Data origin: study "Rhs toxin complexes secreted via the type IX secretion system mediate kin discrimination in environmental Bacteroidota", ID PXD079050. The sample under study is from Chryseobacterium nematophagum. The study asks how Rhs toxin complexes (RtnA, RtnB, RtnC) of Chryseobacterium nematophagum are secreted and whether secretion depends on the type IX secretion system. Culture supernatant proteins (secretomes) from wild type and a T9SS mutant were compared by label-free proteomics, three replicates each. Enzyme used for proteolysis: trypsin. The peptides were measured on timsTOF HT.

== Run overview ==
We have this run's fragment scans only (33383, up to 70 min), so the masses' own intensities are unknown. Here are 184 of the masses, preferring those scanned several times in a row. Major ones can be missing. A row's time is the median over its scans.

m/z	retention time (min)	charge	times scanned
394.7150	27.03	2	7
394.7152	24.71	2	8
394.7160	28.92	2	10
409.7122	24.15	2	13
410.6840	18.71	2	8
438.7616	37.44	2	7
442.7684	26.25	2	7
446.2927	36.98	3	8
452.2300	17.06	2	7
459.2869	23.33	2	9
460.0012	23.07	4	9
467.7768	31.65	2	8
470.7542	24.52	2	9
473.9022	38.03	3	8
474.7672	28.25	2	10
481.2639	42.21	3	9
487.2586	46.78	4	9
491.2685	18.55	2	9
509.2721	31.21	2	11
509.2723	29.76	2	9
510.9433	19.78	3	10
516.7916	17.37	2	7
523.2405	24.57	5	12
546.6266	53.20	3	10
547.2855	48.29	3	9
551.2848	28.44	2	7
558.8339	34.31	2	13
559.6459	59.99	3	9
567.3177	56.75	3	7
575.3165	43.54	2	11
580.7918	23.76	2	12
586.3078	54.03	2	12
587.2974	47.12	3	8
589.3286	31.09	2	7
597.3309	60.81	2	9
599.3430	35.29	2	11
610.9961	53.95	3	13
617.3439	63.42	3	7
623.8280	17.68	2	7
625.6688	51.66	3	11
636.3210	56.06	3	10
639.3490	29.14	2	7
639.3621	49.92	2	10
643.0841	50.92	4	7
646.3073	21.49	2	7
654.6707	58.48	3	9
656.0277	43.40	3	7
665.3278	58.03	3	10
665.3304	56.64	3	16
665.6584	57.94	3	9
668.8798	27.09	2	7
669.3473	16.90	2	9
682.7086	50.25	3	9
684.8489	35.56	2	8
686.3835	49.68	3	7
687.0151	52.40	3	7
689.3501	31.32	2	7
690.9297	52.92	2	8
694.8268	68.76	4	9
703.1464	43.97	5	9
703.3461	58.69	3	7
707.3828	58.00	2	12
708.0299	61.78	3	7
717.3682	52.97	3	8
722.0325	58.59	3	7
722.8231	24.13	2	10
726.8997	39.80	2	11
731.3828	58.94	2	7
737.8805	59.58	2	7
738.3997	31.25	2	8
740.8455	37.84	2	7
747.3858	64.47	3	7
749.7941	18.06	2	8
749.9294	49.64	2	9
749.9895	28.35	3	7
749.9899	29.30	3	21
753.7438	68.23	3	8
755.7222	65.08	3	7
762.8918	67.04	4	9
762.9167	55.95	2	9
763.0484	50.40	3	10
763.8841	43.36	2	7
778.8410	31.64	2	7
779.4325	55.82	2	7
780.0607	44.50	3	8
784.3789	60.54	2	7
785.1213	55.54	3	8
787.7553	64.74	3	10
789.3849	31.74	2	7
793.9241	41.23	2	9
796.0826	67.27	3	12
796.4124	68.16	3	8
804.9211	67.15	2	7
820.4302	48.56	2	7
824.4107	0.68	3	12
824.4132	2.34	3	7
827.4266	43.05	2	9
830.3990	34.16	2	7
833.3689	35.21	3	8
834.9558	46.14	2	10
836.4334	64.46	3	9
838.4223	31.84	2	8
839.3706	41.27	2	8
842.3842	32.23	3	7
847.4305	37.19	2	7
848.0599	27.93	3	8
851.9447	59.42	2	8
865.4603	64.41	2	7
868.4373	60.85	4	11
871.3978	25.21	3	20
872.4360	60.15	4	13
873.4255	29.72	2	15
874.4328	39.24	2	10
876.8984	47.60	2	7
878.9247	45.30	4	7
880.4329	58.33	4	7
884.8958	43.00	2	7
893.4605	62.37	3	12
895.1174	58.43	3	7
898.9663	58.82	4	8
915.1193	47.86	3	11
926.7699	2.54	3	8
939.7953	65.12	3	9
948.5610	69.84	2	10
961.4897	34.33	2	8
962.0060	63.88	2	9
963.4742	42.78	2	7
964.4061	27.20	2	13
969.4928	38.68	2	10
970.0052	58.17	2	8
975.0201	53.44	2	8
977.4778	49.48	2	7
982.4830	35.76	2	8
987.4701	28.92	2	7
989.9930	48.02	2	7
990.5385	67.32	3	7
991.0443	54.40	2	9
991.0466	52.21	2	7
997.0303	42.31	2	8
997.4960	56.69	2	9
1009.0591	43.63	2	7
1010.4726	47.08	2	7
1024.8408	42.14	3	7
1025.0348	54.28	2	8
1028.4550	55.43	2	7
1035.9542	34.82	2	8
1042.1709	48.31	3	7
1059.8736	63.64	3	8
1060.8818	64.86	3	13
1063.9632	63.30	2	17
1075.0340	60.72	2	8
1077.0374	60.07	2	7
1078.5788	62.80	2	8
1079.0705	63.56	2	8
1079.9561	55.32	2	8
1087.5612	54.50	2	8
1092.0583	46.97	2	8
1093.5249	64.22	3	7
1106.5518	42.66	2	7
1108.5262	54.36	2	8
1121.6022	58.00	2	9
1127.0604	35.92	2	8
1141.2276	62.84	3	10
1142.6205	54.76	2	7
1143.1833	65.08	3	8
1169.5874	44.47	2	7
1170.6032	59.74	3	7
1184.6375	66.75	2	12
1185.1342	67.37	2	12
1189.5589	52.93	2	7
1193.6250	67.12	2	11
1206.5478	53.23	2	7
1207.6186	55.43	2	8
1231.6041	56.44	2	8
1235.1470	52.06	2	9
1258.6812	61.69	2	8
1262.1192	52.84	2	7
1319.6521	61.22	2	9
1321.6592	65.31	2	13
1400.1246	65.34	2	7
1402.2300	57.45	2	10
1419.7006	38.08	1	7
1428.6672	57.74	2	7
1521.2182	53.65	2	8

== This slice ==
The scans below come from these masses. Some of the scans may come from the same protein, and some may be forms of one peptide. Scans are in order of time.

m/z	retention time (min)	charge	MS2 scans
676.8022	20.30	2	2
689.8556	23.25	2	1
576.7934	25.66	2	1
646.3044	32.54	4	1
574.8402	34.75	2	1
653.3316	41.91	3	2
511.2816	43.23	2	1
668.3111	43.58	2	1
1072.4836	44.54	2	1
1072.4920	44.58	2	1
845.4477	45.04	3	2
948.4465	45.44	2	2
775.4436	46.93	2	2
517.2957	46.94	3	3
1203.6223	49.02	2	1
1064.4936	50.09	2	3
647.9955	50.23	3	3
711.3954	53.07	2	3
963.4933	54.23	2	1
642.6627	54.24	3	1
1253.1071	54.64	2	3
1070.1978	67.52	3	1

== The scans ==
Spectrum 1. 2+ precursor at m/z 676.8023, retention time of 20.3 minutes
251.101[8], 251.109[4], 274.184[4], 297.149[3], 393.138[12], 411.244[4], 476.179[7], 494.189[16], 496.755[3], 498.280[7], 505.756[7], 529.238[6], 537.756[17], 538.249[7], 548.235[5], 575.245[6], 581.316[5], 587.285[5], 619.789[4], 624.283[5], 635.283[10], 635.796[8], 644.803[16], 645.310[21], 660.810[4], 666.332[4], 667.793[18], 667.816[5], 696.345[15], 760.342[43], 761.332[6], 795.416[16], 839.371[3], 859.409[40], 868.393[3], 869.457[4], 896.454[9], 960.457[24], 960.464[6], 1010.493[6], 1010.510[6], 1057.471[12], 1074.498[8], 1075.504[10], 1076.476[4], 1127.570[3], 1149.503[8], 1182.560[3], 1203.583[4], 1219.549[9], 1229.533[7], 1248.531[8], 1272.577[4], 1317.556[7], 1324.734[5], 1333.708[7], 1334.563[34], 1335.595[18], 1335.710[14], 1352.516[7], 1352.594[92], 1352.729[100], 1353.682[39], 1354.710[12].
Fragment matches: 274.184 -> y2 | 411.244 -> y3 | 498.280 -> y4 | 645.310 -> y5 | 760.342 -> y6 | 859.409 -> y7 | 960.457 -> y8 | 1074.498 -> y9 | 537.756 -> y9++ | 393.138 -> b3 | 494.189 -> b4 | 581.316 -> y5-CH4SO | 696.345 -> y6-CH4SO | 795.416 -> y7-CH4SO | 896.454 -> y8-CH4SO | 1057.471 -> y9-NH3 | 505.756 -> y9-CH4SO++ | 529.238 -> y9-NH3++ | 1219.549 -> y10-H2O | 476.179 -> b4-H2O | 575.245 -> b5-H2O | 251.101 -> a2 | 644.803 -> prec-CH4SO++ | 667.793 -> prec-H2O++ | 1352.594 -> prec
Peptide candidates:
- DYNTVDM[+15.9949]SHVR 99%
Protein: Periplasmic beta-glucosidase (bglX, A0A3M7L6Z4)

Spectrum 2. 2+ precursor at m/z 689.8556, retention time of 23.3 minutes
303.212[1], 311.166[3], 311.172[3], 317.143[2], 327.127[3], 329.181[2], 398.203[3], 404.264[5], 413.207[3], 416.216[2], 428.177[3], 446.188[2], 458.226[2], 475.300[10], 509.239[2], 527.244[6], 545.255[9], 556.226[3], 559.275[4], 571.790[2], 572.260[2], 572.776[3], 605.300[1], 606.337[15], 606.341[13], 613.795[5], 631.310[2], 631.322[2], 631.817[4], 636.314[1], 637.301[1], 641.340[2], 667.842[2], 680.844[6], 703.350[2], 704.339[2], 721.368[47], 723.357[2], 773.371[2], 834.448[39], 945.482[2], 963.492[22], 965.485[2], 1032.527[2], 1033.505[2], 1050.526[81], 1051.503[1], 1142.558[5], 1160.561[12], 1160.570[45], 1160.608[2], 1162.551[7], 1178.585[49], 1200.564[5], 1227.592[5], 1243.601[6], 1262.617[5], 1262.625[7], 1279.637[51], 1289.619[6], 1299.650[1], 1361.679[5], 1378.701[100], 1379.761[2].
Fragment matches: 303.212 -> y2 | 404.264 -> y3 | 475.300 -> y4 | 606.337 -> y5 | 721.368 -> y6 | 834.448 -> y7 | 963.492 -> y8 | 1050.526 -> y9 | 1178.585 -> y10 | 1279.637 -> y11 | 329.181 -> b3 | 416.216 -> b4 | 545.255 -> b5 | 773.371 -> b7 | 703.350 -> y6-H2O | 704.339 -> y6-NH3 | 945.482 -> y8-H2O | 1032.527 -> y9-H2O | 1033.505 -> y9-NH3 | 1160.570 -> y10-H2O | 1262.617 -> y11-NH3 | 631.310 -> y11-H2O++ | 631.817 -> y11-NH3++ | 311.172 -> b3-H2O | 398.203 -> b4-H2O | 527.244 -> b5-H2O | 680.844 -> prec-H2O++ | 1378.701 -> prec | 446.188 -> TQSE internal | 458.226 -> QSEI internal
Peptide candidates:
- VTQSEIDMATKR 99%
Protein: Periplasmic beta-glucosidase (bglX, A0A3M7L6Z4)

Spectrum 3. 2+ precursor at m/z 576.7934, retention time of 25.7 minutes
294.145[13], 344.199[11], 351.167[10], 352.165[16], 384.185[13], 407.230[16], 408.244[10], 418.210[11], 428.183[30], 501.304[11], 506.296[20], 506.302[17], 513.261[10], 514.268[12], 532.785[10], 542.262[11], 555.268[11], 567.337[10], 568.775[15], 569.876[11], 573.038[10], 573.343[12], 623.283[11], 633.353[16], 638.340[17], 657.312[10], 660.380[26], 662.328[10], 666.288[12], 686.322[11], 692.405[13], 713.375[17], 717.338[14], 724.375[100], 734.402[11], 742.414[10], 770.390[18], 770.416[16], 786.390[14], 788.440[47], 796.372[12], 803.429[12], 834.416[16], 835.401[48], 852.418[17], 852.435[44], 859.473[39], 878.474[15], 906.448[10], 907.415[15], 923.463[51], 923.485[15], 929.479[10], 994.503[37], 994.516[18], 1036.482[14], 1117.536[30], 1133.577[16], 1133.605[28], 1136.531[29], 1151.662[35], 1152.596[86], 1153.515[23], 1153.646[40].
Fragment matches: 294.145 -> y2 | 407.230 -> y3 | 506.302 -> y4 | 724.375 -> y6 | 852.435 -> y7 | 923.463 -> y8 | 994.503 -> y9 | 573.343 -> y5-CH4SO | 834.416 -> y7-H2O | 835.401 -> y7-NH3 | 418.210 -> y7-NH3++ | 859.473 -> y8-CH4SO | 906.448 -> y8-NH3 | 344.199 -> MVL internal
Peptide candidates:
- SAAAQSMVLM[+15.9949]K 99%
Protein: Periplasmic beta-glucosidase (bglX, A0A3M7L6Z4)

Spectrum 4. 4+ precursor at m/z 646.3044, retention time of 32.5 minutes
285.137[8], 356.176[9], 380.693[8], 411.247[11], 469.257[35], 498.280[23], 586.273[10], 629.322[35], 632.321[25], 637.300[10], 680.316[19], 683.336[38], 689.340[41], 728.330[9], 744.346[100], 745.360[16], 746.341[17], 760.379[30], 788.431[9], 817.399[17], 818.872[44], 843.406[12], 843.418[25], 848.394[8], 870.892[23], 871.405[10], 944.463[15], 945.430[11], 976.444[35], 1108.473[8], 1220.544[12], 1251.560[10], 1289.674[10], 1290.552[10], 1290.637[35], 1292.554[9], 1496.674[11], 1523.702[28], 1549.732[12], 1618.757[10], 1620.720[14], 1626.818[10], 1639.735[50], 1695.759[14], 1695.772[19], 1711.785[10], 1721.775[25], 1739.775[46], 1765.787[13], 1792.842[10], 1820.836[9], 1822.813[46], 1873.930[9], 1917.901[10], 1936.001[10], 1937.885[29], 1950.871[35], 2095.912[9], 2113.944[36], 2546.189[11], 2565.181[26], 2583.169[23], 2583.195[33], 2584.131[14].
Fragment matches: 411.247 -> y3 | 498.280 -> y4 | 629.322 -> y5 | 744.346 -> y6 | 843.418 -> y7 | 944.463 -> y8 | 1549.732 -> y13 | 818.872 -> y14++ | 1765.787 -> y15 | 1822.813 -> y16 | 1950.871 -> y18 | 2113.944 -> y19 | 285.137 -> b2 | 356.176 -> b3 | 469.257 -> b4 | 632.321 -> b5 | 689.340 -> b6 | 760.379 -> b7 | 380.693 -> b7++ | 817.399 -> b8 | 1739.775 -> b16 | 1618.757 -> y14-H2O | 2095.912 -> y19-H2O | 1620.720 -> b15-H2O | 1721.775 -> b16-H2O | 1820.836 -> b17-H2O | 1711.785 -> a16
Peptide candidates:
- HFALYGAGESGRDYNTVDMSHVR 99%
Protein: Periplasmic beta-glucosidase (bglX, A0A3M7L6Z4)

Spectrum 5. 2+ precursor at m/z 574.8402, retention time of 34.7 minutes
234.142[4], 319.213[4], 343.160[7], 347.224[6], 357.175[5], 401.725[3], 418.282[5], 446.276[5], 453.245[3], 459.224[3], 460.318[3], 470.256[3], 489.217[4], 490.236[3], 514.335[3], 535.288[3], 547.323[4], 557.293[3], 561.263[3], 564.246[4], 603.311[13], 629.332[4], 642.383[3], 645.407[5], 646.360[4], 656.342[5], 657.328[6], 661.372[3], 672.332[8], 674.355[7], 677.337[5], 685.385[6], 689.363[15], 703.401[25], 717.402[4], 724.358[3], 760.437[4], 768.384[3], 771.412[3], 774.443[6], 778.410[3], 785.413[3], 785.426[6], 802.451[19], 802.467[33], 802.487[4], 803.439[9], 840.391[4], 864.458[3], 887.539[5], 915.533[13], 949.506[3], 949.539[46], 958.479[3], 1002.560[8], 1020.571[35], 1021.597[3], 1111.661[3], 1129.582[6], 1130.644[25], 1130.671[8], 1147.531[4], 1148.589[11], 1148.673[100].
Fragment matches: 234.142 -> y2 | 347.224 -> y3 | 460.318 -> y4 | 703.401 -> y6 | 802.467 -> y7 | 949.539 -> y8 | 1020.571 -> y9 | 446.276 -> b4 | 689.363 -> b6 | 802.451 -> b7 | 401.725 -> b7++ | 915.533 -> b8 | 1002.560 -> b9 | 685.385 -> y6-H2O | 785.426 -> y7-NH3 | 672.332 -> b6-NH3 | 785.413 -> b7-NH3 | 319.213 -> a3 | 418.282 -> a4 | 887.539 -> a8 | 1148.673 -> prec | 343.160 -> VEN internal | 357.175 -> ENL internal
Peptide candidates:
- KAFVENLLSK 99%
Protein: Periplasmic beta-glucosidase (bglX, A0A3M7L6Z4)

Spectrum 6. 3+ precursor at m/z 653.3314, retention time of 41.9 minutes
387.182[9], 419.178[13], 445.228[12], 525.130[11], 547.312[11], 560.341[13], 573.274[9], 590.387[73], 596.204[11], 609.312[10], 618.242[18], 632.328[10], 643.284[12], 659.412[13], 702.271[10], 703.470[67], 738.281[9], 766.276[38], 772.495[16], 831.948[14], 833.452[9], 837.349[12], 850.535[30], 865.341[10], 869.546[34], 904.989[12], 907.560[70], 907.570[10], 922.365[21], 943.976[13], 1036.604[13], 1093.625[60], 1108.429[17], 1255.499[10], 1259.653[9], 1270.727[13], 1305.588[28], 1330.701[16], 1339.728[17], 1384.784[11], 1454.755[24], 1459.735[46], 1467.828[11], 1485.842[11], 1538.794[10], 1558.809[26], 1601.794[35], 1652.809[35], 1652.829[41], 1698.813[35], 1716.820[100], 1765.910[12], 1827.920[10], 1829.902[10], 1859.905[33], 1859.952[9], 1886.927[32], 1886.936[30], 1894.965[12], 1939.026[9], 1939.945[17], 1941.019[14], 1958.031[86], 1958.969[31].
Fragment matches: 590.387 -> y5 | 703.470 -> y6 | 850.535 -> y7 | 907.560 -> y8 | 1036.604 -> y9 | 1093.625 -> y10 | 547.312 -> y10++ | 1339.728 -> y12 | 1454.755 -> y13 | 1601.794 -> y14 | 1716.820 -> y15 | 1829.902 -> y16 | 1886.927 -> y17 | 766.276 -> b7 | 865.341 -> b8 | 922.365 -> b9 | 1108.429 -> b11 | 1255.499 -> b12 | 1652.829 -> y15-CH4SO | 1698.813 -> y15-H2O | 1765.910 -> y16-CH4SO | 738.281 -> a7 | 837.349 -> a8 | 525.130 -> DM[+15.9949]DM[+15.9949] internal
Peptide candidates:
- AGIDM[+15.9949]DM[+15.9949]VGEGFLTTLKK 99%
Protein: Periplasmic beta-glucosidase (bglX, A0A3M7L6Z4)

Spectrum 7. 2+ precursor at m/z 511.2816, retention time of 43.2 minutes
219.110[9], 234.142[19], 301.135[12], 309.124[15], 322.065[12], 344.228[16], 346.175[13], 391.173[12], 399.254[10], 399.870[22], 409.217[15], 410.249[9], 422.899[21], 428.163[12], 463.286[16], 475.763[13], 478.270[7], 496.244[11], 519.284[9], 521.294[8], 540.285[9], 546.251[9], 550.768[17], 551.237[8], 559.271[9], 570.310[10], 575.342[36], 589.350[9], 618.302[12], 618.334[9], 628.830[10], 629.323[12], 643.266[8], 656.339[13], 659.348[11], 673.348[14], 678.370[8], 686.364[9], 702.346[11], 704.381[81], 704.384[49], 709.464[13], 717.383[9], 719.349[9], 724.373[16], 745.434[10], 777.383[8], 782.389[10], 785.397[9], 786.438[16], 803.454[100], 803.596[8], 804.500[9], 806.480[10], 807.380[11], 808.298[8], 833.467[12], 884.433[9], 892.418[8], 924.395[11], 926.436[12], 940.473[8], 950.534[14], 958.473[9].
Fragment matches: 234.142 -> y2 | 575.342 -> y5 | 704.384 -> y6 | 803.454 -> y7 | 950.534 -> y8 | 475.763 -> y8++ | 219.110 -> b2 | 686.364 -> y6-H2O
Peptide candidates:
- AFVEN[+0.9840]LLSK 95%
Protein: Periplasmic beta-glucosidase (bglX, A0A3M7L6Z4)

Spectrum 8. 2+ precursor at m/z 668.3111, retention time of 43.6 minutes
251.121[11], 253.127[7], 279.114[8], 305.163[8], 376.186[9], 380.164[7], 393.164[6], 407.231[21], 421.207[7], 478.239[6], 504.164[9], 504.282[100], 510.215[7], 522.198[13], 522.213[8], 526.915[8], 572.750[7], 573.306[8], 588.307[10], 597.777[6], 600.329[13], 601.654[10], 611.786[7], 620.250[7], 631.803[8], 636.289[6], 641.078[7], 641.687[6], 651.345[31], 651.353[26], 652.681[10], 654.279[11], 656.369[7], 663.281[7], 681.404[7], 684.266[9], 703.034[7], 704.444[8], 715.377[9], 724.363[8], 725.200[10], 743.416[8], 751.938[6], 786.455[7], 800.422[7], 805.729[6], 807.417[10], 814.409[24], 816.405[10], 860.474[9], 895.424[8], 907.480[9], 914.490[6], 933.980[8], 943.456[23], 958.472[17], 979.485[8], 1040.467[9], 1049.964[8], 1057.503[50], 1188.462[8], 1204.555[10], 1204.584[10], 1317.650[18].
Fragment matches: 407.231 -> y3 | 504.282 -> y4 | 651.353 -> y5 | 814.409 -> y6 | 943.456 -> y7 | 1057.503 -> y8 | 1204.555 -> y9 | 279.114 -> b2 | 393.164 -> b3 | 522.198 -> b4 | 1040.467 -> y8-NH3 | 251.121 -> a2
Peptide candidates:
- MFNEYFPPYK 99%
Protein: Periplasmic beta-glucosidase (bglX, A0A3M7L6Z4)

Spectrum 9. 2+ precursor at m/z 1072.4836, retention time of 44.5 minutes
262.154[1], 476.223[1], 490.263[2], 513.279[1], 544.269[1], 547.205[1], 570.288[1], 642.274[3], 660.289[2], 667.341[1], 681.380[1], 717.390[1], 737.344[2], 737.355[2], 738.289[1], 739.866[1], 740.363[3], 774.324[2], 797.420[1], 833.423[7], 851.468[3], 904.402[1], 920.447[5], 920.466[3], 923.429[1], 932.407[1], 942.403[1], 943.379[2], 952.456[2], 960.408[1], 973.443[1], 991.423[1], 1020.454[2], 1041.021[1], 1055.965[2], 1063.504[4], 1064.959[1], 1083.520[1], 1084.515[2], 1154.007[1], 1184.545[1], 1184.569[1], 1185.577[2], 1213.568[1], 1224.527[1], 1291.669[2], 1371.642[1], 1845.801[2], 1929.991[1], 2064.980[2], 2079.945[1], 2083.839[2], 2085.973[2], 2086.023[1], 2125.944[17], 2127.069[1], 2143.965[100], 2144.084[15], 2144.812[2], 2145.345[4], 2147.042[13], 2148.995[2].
Fragment matches: 262.154 -> y2 | 490.263 -> y4 | 833.423 -> y7 | 920.447 -> y8 | 1083.520 -> y9 | 1184.569 -> y10 | 547.205 -> b6 | 660.289 -> b7 | 774.324 -> b8 | 960.408 -> b9 | 1224.527 -> b11 | 642.274 -> b7-H2O | 942.403 -> b9-H2O | 943.379 -> b9-NH3 | 1063.504 -> prec-H2O++ | 2143.965 -> prec
Peptide candidates:
- EASSDGINWTYSPM[+15.9949]VDISR 90%
Protein: Periplasmic beta-glucosidase (bglX, A0A3M7L6Z4)

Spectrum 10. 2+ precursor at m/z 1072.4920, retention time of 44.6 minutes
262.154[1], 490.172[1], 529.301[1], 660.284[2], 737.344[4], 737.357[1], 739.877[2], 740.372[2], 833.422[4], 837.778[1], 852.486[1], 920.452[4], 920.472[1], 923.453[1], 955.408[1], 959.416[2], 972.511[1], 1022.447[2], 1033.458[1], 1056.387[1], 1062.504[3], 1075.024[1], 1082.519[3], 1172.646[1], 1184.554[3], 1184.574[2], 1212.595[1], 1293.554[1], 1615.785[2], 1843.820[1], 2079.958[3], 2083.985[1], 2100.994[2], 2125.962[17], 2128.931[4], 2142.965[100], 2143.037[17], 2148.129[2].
Same precursor as scan 9 and at about the same time. The peaks in common include scan 9's b7, y2, y7, y8 and y10.
Fragment matches: 262.154 -> y2 | 833.422 -> y7 | 920.452 -> y8 | 1184.554 -> y10 | 490.172 -> b5 | 660.284 -> b7 | 1293.554 -> b12-H2O
Peptide candidates:
- EASSDGINWTYSPM[+15.9949]VDISR 90%
Protein: Periplasmic beta-glucosidase (bglX, A0A3M7L6Z4)

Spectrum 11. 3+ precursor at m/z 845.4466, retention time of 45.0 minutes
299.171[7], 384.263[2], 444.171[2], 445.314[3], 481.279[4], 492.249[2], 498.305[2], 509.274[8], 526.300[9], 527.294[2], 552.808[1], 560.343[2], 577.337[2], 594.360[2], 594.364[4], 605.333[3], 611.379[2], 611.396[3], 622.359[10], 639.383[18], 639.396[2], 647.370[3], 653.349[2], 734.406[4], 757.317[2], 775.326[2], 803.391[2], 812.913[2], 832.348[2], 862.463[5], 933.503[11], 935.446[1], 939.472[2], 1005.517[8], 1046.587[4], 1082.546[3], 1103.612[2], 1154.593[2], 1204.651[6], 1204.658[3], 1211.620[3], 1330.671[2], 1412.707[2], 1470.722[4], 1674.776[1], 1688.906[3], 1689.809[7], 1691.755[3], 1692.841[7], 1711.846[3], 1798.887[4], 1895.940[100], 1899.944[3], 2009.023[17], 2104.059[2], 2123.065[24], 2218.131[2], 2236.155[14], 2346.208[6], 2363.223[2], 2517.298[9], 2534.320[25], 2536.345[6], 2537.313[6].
Fragment matches: 445.314 -> y4 | 560.343 -> y5 | 647.370 -> y6 | 734.406 -> y7 | 862.463 -> y8 | 933.503 -> y9 | 1046.587 -> y10 | 1103.612 -> y11 | 1204.651 -> y12 | 653.349 -> y13++ | 812.913 -> y16++ | 1711.846 -> y17 | 1798.887 -> y18 | 1895.940 -> y19 | 2009.023 -> y20 | 2123.065 -> y21 | 2236.155 -> y22 | 299.171 -> b3 | 526.300 -> b5 | 639.383 -> b6 | 1082.546 -> b11 | 1330.671 -> b13 | 939.472 -> y19-H2O++ | 2218.131 -> y22-H2O | 2346.208 -> y23-H2O | 509.274 -> b5-NH3 | 622.359 -> b6-NH3 | 1211.620 -> b12-H2O | 1470.722 -> b15-H2O | 498.305 -> a5 | 2534.320 -> prec | 444.171 -> PSSGD internal
Peptide candidates:
- IGQLNLPSSGDFTTGLAQSSDIGKK 99%
Protein: Periplasmic beta-glucosidase (bglX, A0A3M7L6Z4)

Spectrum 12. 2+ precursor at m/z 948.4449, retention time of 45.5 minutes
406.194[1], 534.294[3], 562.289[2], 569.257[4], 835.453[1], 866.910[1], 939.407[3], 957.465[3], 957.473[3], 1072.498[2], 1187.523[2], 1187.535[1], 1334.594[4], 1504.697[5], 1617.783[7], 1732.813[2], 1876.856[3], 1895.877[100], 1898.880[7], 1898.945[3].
Fragment matches: 406.194 -> y4 | 569.257 -> y5 | 957.465 -> y8 | 1072.498 -> y9 | 1187.523 -> y10 | 1334.594 -> y11 | 1504.697 -> y13 | 1617.783 -> y14 | 1732.813 -> y15 | 866.910 -> y15++ | 562.289 -> b5 | 939.407 -> b8 | 534.294 -> a5 | 1895.877 -> prec
Peptide candidates:
- YDLGLFDDPYKYGDSK 99%
Protein: Periplasmic beta-glucosidase (bglX, A0A3M7L6Z4)

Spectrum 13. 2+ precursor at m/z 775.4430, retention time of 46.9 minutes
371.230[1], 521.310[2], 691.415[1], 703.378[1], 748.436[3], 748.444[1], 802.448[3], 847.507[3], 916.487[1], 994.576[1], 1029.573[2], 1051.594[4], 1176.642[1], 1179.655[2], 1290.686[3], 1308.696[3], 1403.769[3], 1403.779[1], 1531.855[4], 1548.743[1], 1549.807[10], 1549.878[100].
Fragment matches: 521.310 -> y4 | 691.415 -> y6 | 748.436 -> y7 | 847.507 -> y8 | 994.576 -> y9 | 1051.594 -> y10 | 1179.655 -> y11 | 1308.696 -> y12 | 371.230 -> b3 | 703.378 -> b6 | 802.448 -> b7 | 916.487 -> b9 | 1029.573 -> b10 | 1176.642 -> b11 | 1290.686 -> b12 | 1403.769 -> b13 | 1549.878 -> prec
Peptide candidates:
- KIEQGFVGGLFNIK 99%
Protein: Periplasmic beta-glucosidase (bglX, A0A3M7L6Z4)

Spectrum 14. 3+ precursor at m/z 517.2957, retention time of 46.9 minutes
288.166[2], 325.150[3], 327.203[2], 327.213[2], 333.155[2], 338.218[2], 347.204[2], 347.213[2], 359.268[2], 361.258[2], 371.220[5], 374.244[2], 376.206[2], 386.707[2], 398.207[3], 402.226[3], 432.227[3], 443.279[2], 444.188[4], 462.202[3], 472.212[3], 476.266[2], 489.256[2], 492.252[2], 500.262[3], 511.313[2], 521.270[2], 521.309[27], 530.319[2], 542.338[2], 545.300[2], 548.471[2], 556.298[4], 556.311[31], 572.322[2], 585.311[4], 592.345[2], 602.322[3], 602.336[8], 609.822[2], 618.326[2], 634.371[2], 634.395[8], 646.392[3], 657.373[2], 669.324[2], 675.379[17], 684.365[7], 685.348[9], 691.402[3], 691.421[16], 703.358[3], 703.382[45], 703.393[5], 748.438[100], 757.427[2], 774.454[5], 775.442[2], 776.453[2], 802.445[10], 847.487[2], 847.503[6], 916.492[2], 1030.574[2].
Same neutral mass as scan 13, at another charge and at about the same time. The peaks in common include that scan's b6, b7, b9, y4, y6, y7 and y8.
Fragment matches: 374.244 -> y3 | 521.309 -> y4 | 634.395 -> y5 | 691.421 -> y6 | 748.438 -> y7 | 847.503 -> y8 | 556.311 -> b5 | 703.382 -> b6 | 802.445 -> b7 | 916.492 -> b9 | 774.454 -> a7 | 775.442 -> prec++ | 327.203 -> VGGL internal | 333.155 -> QGF internal | 432.227 -> QGFV internal | 462.202 -> EQGF internal
Peptide candidates:
- KIEQGFVGGLFNIK 99%
Protein: Periplasmic beta-glucosidase (bglX, A0A3M7L6Z4)

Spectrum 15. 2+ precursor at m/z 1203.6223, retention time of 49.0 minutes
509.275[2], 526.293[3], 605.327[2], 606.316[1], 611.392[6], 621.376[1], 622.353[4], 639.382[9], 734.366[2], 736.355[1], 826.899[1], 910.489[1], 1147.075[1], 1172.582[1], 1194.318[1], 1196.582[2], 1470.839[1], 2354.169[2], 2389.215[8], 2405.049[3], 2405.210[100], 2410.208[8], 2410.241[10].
Relative to scan 11, this peptide measures about 128.09 Da lighter. Shared peaks include that scan's b5 and b6. Shifted by that mass: scan 11's y7 to 606.316 (y6 here), y8 to 734.366 (y7 here).
Fragment matches: 606.316 -> y6 | 734.366 -> y7 | 1147.075 -> y23++ | 526.293 -> b5 | 639.382 -> b6 | 910.489 -> b9 | 826.899 -> y17-H2O++ | 509.275 -> b5-NH3 | 621.376 -> b6-H2O | 622.353 -> b6-NH3
Peptide candidates:
- IGQLNLPSSGDFTTGLAQSSDIGK 90%
Protein: Periplasmic beta-glucosidase (bglX, A0A3M7L6Z4)

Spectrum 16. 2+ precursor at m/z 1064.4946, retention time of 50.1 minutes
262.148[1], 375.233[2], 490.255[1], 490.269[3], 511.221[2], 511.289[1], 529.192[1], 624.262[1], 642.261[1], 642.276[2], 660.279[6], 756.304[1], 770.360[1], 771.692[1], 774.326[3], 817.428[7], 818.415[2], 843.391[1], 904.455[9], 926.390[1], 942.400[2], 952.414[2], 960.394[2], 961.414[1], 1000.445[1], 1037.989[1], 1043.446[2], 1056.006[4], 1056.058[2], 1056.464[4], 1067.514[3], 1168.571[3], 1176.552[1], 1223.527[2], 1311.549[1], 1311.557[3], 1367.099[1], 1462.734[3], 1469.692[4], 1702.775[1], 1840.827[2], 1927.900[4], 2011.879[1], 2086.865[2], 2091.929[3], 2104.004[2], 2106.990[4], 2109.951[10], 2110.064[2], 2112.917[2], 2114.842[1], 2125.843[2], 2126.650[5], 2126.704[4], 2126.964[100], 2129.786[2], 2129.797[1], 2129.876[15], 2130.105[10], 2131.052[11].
Relative to scan 9, this peptide measures about 15.98 Da lighter. Recurring here: that scan's b7, b8, b9, y2 and y4. Moved by the same mass: that scan's y7 to 817.428, y8 to 904.455, y10 to 1168.571.
Fragment matches: 262.148 -> y2 | 375.233 -> y3 | 490.269 -> y4 | 817.428 -> y7 | 904.455 -> y8 | 1067.514 -> y9 | 1168.571 -> y10 | 1840.827 -> y16 | 1927.900 -> y17 | 660.279 -> b7 | 774.326 -> b8 | 960.394 -> b9 | 1311.549 -> b12 | 529.192 -> b6-H2O | 642.276 -> b7-H2O | 756.304 -> b8-H2O | 942.400 -> b9-H2O | 1043.446 -> b10-H2O
Peptide candidates:
- EASSDGINWTYSPMVDISR 99%
Protein: Periplasmic beta-glucosidase (bglX, A0A3M7L6Z4)

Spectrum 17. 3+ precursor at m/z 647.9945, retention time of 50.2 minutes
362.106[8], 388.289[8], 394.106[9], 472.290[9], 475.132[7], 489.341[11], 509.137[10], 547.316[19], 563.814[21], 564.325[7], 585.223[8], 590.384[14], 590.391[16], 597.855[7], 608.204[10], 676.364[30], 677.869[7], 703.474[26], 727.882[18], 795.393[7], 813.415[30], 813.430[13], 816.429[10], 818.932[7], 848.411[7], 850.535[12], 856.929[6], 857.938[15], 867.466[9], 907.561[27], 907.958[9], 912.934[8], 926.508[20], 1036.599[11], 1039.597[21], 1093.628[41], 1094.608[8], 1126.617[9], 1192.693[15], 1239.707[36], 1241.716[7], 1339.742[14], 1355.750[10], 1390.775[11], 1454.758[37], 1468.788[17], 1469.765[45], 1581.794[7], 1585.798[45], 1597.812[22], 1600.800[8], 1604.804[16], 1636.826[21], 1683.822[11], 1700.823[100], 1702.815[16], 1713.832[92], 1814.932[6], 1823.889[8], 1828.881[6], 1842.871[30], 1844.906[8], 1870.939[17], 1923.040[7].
Relative to scan 6, the neutral mass is about 16.01 Da lighter. The peaks in common include that scan's y6, y7, y8, y9, y10, y10++, y12 and y13. Shifted by that mass: scan 6's y14 to 1585.798, y15 to 1700.823, y17 to 1870.939.
Fragment matches: 388.289 -> y3 | 489.341 -> y4 | 590.384 -> y5 | 703.474 -> y6 | 850.535 -> y7 | 907.561 -> y8 | 1036.599 -> y9 | 1093.628 -> y10 | 547.316 -> y10++ | 1192.693 -> y11 | 1339.742 -> y12 | 1454.758 -> y13 | 727.882 -> y13++ | 1585.798 -> y14 | 1700.823 -> y15 | 1870.939 -> y17 | 1636.826 -> y15-CH4SO | 509.137 -> DMDM[+15.9949] internal
Peptide candidates:
- AGIDMDM[+15.9949]VGEGFLTTLKK 98%
Protein: Periplasmic beta-glucosidase (bglX, A0A3M7L6Z4)

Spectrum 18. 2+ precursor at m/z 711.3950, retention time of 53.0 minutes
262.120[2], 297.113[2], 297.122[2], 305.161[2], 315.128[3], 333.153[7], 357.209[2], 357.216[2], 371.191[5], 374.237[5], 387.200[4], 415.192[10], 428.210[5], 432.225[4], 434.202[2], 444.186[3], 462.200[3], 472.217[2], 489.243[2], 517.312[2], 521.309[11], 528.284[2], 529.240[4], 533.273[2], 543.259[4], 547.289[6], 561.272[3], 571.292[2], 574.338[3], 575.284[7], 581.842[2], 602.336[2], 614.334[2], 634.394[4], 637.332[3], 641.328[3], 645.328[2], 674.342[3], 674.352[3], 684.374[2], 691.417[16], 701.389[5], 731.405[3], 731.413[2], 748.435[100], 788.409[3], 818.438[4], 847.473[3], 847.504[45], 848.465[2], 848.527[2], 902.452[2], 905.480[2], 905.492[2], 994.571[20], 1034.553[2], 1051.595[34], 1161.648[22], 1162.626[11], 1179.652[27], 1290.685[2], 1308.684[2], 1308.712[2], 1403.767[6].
Against scan 14, the neutral mass is about 128.09 Da lighter. The peaks in common include scan 14's y3, y4, y5, y6, y7 and y8. Moved by the same mass: scan 14's b5 to 428.210 (b4 here), b6 to 575.284 (b5 here), b7 to 674.352 (b6 here).
Fragment matches: 374.237 -> y3 | 521.309 -> y4 | 634.394 -> y5 | 691.417 -> y6 | 748.435 -> y7 | 847.504 -> y8 | 994.571 -> y9 | 1051.595 -> y10 | 1179.652 -> y11 | 1308.684 -> y12 | 371.191 -> b3 | 428.210 -> b4 | 575.284 -> b5 | 674.352 -> b6 | 357.216 -> y3-NH3 | 731.405 -> y7-NH3 | 1162.626 -> y11-NH3 | 1290.685 -> y12-H2O | 547.289 -> a5 | 262.120 -> FN internal | 297.122 -> EQG-H2O internal | 315.128 -> EQG internal | 432.225 -> QGFV internal | 462.200 -> EQGF internal
Peptide candidates:
- IEQGFVGGLFNIK 99%
Protein: Periplasmic beta-glucosidase (bglX, A0A3M7L6Z4)

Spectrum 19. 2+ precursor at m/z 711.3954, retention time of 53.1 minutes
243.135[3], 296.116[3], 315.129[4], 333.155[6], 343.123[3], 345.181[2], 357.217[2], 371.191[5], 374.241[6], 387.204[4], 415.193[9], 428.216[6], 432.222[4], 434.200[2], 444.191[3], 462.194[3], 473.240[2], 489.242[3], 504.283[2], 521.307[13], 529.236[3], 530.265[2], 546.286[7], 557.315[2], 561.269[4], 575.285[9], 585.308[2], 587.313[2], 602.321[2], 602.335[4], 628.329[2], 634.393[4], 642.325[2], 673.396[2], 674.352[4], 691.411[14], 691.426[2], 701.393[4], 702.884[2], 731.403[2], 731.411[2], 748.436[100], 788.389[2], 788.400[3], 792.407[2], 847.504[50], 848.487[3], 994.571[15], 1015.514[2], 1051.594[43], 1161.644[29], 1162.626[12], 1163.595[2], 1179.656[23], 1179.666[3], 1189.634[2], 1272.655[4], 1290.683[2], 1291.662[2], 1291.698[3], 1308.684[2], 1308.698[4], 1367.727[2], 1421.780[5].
Same precursor as scan 18 and at about the same time. Shared peaks include that scan's y5, y6, y7, y8, y9, y10, y11 and y12.
Fragment matches: 374.241 -> y3 | 521.307 -> y4 | 634.393 -> y5 | 691.411 -> y6 | 748.436 -> y7 | 847.504 -> y8 | 994.571 -> y9 | 1051.594 -> y10 | 1179.656 -> y11 | 1308.698 -> y12 | 243.135 -> b2 | 371.191 -> b3 | 428.216 -> b4 | 575.285 -> b5 | 674.352 -> b6 | 788.389 -> b8 | 357.217 -> y3-NH3 | 504.283 -> y4-NH3 | 731.411 -> y7-NH3 | 1162.626 -> y11-NH3 | 1290.683 -> y12-H2O | 1291.662 -> y12-NH3 | 702.884 -> prec-NH3++ | 1421.780 -> prec | 315.129 -> EQG internal | 333.155 -> QGF internal | 432.222 -> QGFV internal
Peptide candidates:
- IEQGFVGGLFNIK 99%
Protein: Periplasmic beta-glucosidase (bglX, A0A3M7L6Z4)

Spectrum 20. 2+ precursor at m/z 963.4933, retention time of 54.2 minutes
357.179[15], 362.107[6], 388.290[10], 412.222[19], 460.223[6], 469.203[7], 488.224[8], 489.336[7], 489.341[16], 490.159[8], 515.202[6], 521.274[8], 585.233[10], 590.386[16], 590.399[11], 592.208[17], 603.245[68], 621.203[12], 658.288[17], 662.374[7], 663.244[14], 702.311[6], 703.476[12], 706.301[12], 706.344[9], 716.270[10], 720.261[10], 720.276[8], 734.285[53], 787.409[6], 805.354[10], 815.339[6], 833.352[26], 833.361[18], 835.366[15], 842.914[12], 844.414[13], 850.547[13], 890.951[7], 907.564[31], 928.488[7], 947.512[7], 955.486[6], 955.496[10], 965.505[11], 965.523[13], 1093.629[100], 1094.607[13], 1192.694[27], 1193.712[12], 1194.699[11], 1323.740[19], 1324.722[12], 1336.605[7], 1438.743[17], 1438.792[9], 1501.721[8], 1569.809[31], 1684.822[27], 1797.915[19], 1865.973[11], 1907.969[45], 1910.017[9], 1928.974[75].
Against scan 17, this peptide measures about 15.99 Da lighter. The peaks in common include scan 17's y3, y4, y5, y6, y7, y8, y10 and y11. Shifted by that mass: scan 17's y12 to 1323.740, y13 to 1438.743, y14 to 1569.809, y15 to 1684.822.
Fragment matches: 388.290 -> y3 | 489.341 -> y4 | 590.386 -> y5 | 703.476 -> y6 | 850.547 -> y7 | 907.564 -> y8 | 1093.629 -> y10 | 1192.694 -> y11 | 1323.740 -> y12 | 662.374 -> y12++ | 1438.743 -> y13 | 1569.809 -> y14 | 1684.822 -> y15 | 842.914 -> y15++ | 1797.915 -> y16 | 357.179 -> b4 | 488.224 -> b5 | 603.245 -> b6 | 734.285 -> b7 | 833.352 -> b8 | 1336.605 -> b13 | 890.951 -> y16-NH3++ | 585.233 -> b6-H2O | 716.270 -> b7-H2O | 815.339 -> b8-H2O | 460.223 -> a5
Peptide candidates:
- AGIDMDMVGEGFLTTLKK 99%
Protein: Periplasmic beta-glucosidase (bglX, A0A3M7L6Z4)

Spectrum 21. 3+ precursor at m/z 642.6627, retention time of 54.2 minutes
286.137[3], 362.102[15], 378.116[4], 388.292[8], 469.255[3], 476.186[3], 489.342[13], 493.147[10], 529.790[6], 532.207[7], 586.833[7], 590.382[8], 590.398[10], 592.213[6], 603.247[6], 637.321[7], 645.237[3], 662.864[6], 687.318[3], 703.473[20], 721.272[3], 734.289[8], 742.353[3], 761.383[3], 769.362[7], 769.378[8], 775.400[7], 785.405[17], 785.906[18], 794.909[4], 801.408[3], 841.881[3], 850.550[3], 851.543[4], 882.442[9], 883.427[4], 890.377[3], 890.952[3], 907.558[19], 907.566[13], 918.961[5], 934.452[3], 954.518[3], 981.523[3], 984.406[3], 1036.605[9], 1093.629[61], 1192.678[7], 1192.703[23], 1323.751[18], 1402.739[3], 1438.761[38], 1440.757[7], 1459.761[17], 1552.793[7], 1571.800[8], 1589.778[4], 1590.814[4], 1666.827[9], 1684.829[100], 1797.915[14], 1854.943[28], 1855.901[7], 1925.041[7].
The same neutral mass as scan 20, at another charge and at about the same time. The peaks in common include that scan's y7, y8, y10, y11, y12, y13, y15 and y16.
Fragment matches: 388.292 -> y3 | 489.342 -> y4 | 590.382 -> y5 | 703.473 -> y6 | 850.550 -> y7 | 907.558 -> y8 | 1036.605 -> y9 | 1093.629 -> y10 | 1192.703 -> y11 | 1323.751 -> y12 | 1438.761 -> y13 | 785.405 -> y14++ | 1684.829 -> y15 | 1797.915 -> y16 | 1854.943 -> y17 | 603.247 -> b6 | 734.289 -> b7 | 890.377 -> b9 | 1552.793 -> y14-NH3 | 1666.827 -> y15-H2O | 890.952 -> y16-NH3++ | 918.961 -> y17-H2O++ | 362.102 -> DMD internal | 378.116 -> MDM internal | 493.147 -> DMDM internal | 785.906 -> y14++ isotope
Peptide candidates:
- AGIDMDMVGEGFLTTLKK 99%
Protein: Periplasmic beta-glucosidase (bglX, A0A3M7L6Z4)

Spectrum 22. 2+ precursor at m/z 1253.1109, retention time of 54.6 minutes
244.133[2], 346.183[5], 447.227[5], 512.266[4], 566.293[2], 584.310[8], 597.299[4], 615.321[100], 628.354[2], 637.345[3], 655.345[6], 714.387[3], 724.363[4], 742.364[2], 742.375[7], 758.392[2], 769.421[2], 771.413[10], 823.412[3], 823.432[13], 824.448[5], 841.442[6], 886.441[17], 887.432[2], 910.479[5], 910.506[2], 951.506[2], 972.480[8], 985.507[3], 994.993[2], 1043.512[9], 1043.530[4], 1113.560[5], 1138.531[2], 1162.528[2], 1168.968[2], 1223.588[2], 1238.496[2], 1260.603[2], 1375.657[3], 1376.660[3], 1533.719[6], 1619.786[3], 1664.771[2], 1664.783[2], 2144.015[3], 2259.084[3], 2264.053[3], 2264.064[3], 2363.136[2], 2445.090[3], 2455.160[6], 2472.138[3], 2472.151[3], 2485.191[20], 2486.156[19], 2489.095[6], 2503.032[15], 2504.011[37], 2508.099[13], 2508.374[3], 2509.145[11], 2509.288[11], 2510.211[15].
Fragment matches: 346.183 -> y3 | 447.227 -> y4 | 615.321 -> y6 | 714.387 -> y7 | 771.413 -> y8 | 886.441 -> y9 | 985.507 -> y10 | 1375.657 -> y13 | 1533.719 -> y15 | 1664.771 -> y16 | 2264.064 -> y23 | 2363.136 -> y24 | 584.310 -> b7 | 655.345 -> b8 | 742.375 -> b9 | 841.442 -> b10 | 972.480 -> b11 | 1043.512 -> b12 | 1619.786 -> b17 | 566.293 -> b7-H2O | 724.363 -> b9-H2O | 823.432 -> b10-H2O | 1376.660 -> y13 isotope
Peptide candidates:
- AAVDAGVASVMASFNEVDGVPATGNR 99%
Protein: Periplasmic beta-glucosidase (bglX, A0A3M7L6Z4)

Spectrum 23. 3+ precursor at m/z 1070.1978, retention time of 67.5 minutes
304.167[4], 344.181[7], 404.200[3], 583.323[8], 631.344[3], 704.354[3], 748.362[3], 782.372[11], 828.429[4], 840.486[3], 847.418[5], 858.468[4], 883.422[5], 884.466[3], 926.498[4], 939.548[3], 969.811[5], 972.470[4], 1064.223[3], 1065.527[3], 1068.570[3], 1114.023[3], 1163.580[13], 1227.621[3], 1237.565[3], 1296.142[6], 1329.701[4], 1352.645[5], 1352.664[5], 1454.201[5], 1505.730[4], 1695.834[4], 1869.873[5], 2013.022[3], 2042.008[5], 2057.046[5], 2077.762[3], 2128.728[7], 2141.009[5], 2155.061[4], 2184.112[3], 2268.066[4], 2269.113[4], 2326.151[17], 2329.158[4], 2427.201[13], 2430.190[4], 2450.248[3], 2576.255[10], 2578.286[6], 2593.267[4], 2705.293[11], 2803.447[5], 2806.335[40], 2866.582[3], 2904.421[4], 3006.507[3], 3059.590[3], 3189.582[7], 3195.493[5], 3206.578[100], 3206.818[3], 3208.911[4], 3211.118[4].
Fragment matches: 2042.008 -> y19 | 2269.113 -> y21 | 2326.151 -> y22 | 1163.580 -> y22++ | 2427.201 -> y23 | 2705.293 -> y25 | 2806.335 -> y26 | 304.167 -> b3 | 782.372 -> b7 | 883.422 -> b8
Peptide candidates:
- GFVVTDYTGINEMVDHGMGDLQQVSALALK 60%
- something else 40%
Protein: Periplasmic beta-glucosidase (bglX, A0A3M7L6Z4), if the peptide is right

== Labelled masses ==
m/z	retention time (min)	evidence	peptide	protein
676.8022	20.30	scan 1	DYNTVDM[+15.9949]SHVR	bglX
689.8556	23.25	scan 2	VTQSEIDMATKR	bglX
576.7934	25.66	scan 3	SAAAQSMVLM[+15.9949]K	bglX
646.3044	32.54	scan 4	HFALYGAGESGRDYNTVDMSHVR	bglX
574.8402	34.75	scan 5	KAFVENLLSK	bglX
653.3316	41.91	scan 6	AGIDM[+15.9949]DM[+15.9949]VGEGFLTTLKK	bglX
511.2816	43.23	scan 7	AFVEN[+0.9840]LLSK	bglX
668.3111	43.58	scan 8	MFNEYFPPYK	bglX
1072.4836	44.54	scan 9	EASSDGINWTYSPM[+15.9949]VDISR	bglX
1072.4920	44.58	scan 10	EASSDGINWTYSPM[+15.9949]VDISR	bglX
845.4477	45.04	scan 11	IGQLNLPSSGDFTTGLAQSSDIGKK	bglX
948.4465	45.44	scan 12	YDLGLFDDPYKYGDSK	bglX
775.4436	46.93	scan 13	KIEQGFVGGLFNIK	bglX
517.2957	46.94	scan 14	KIEQGFVGGLFNIK	bglX
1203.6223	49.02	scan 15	IGQLNLPSSGDFTTGLAQSSDIGK	bglX
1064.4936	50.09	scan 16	EASSDGINWTYSPMVDISR	bglX
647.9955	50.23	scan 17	AGIDMDM[+15.9949]VGEGFLTTLKK	bglX
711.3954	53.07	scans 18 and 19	IEQGFVGGLFNIK	bglX
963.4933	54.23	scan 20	AGIDMDMVGEGFLTTLKK	bglX
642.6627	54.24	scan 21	AGIDMDMVGEGFLTTLKK	bglX
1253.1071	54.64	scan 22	AAVDAGVASVMASFNEVDGVPATGNR	bglX
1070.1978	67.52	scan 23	GFVVTDYTGINEMVDHGMGDLQQVSALALK (uncertain)	bglX, if the peptide is right

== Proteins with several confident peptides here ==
- Scans 1, 2, 3, 4, 5, 6, 7, 8, 9, 10, 11, 12, 13, 14, 15, 16, 17, 18, 19, 20, 21 and 22: 15 peptides of Periplasmic beta-glucosidase (bglX, A0A3M7L6Z4). These scans cover residues 39-48, 55-92, 153-171, 217-275, 320-337, 344-355, 361-376 and 393-403 of its 775 residues. Scan 23 may belong here too.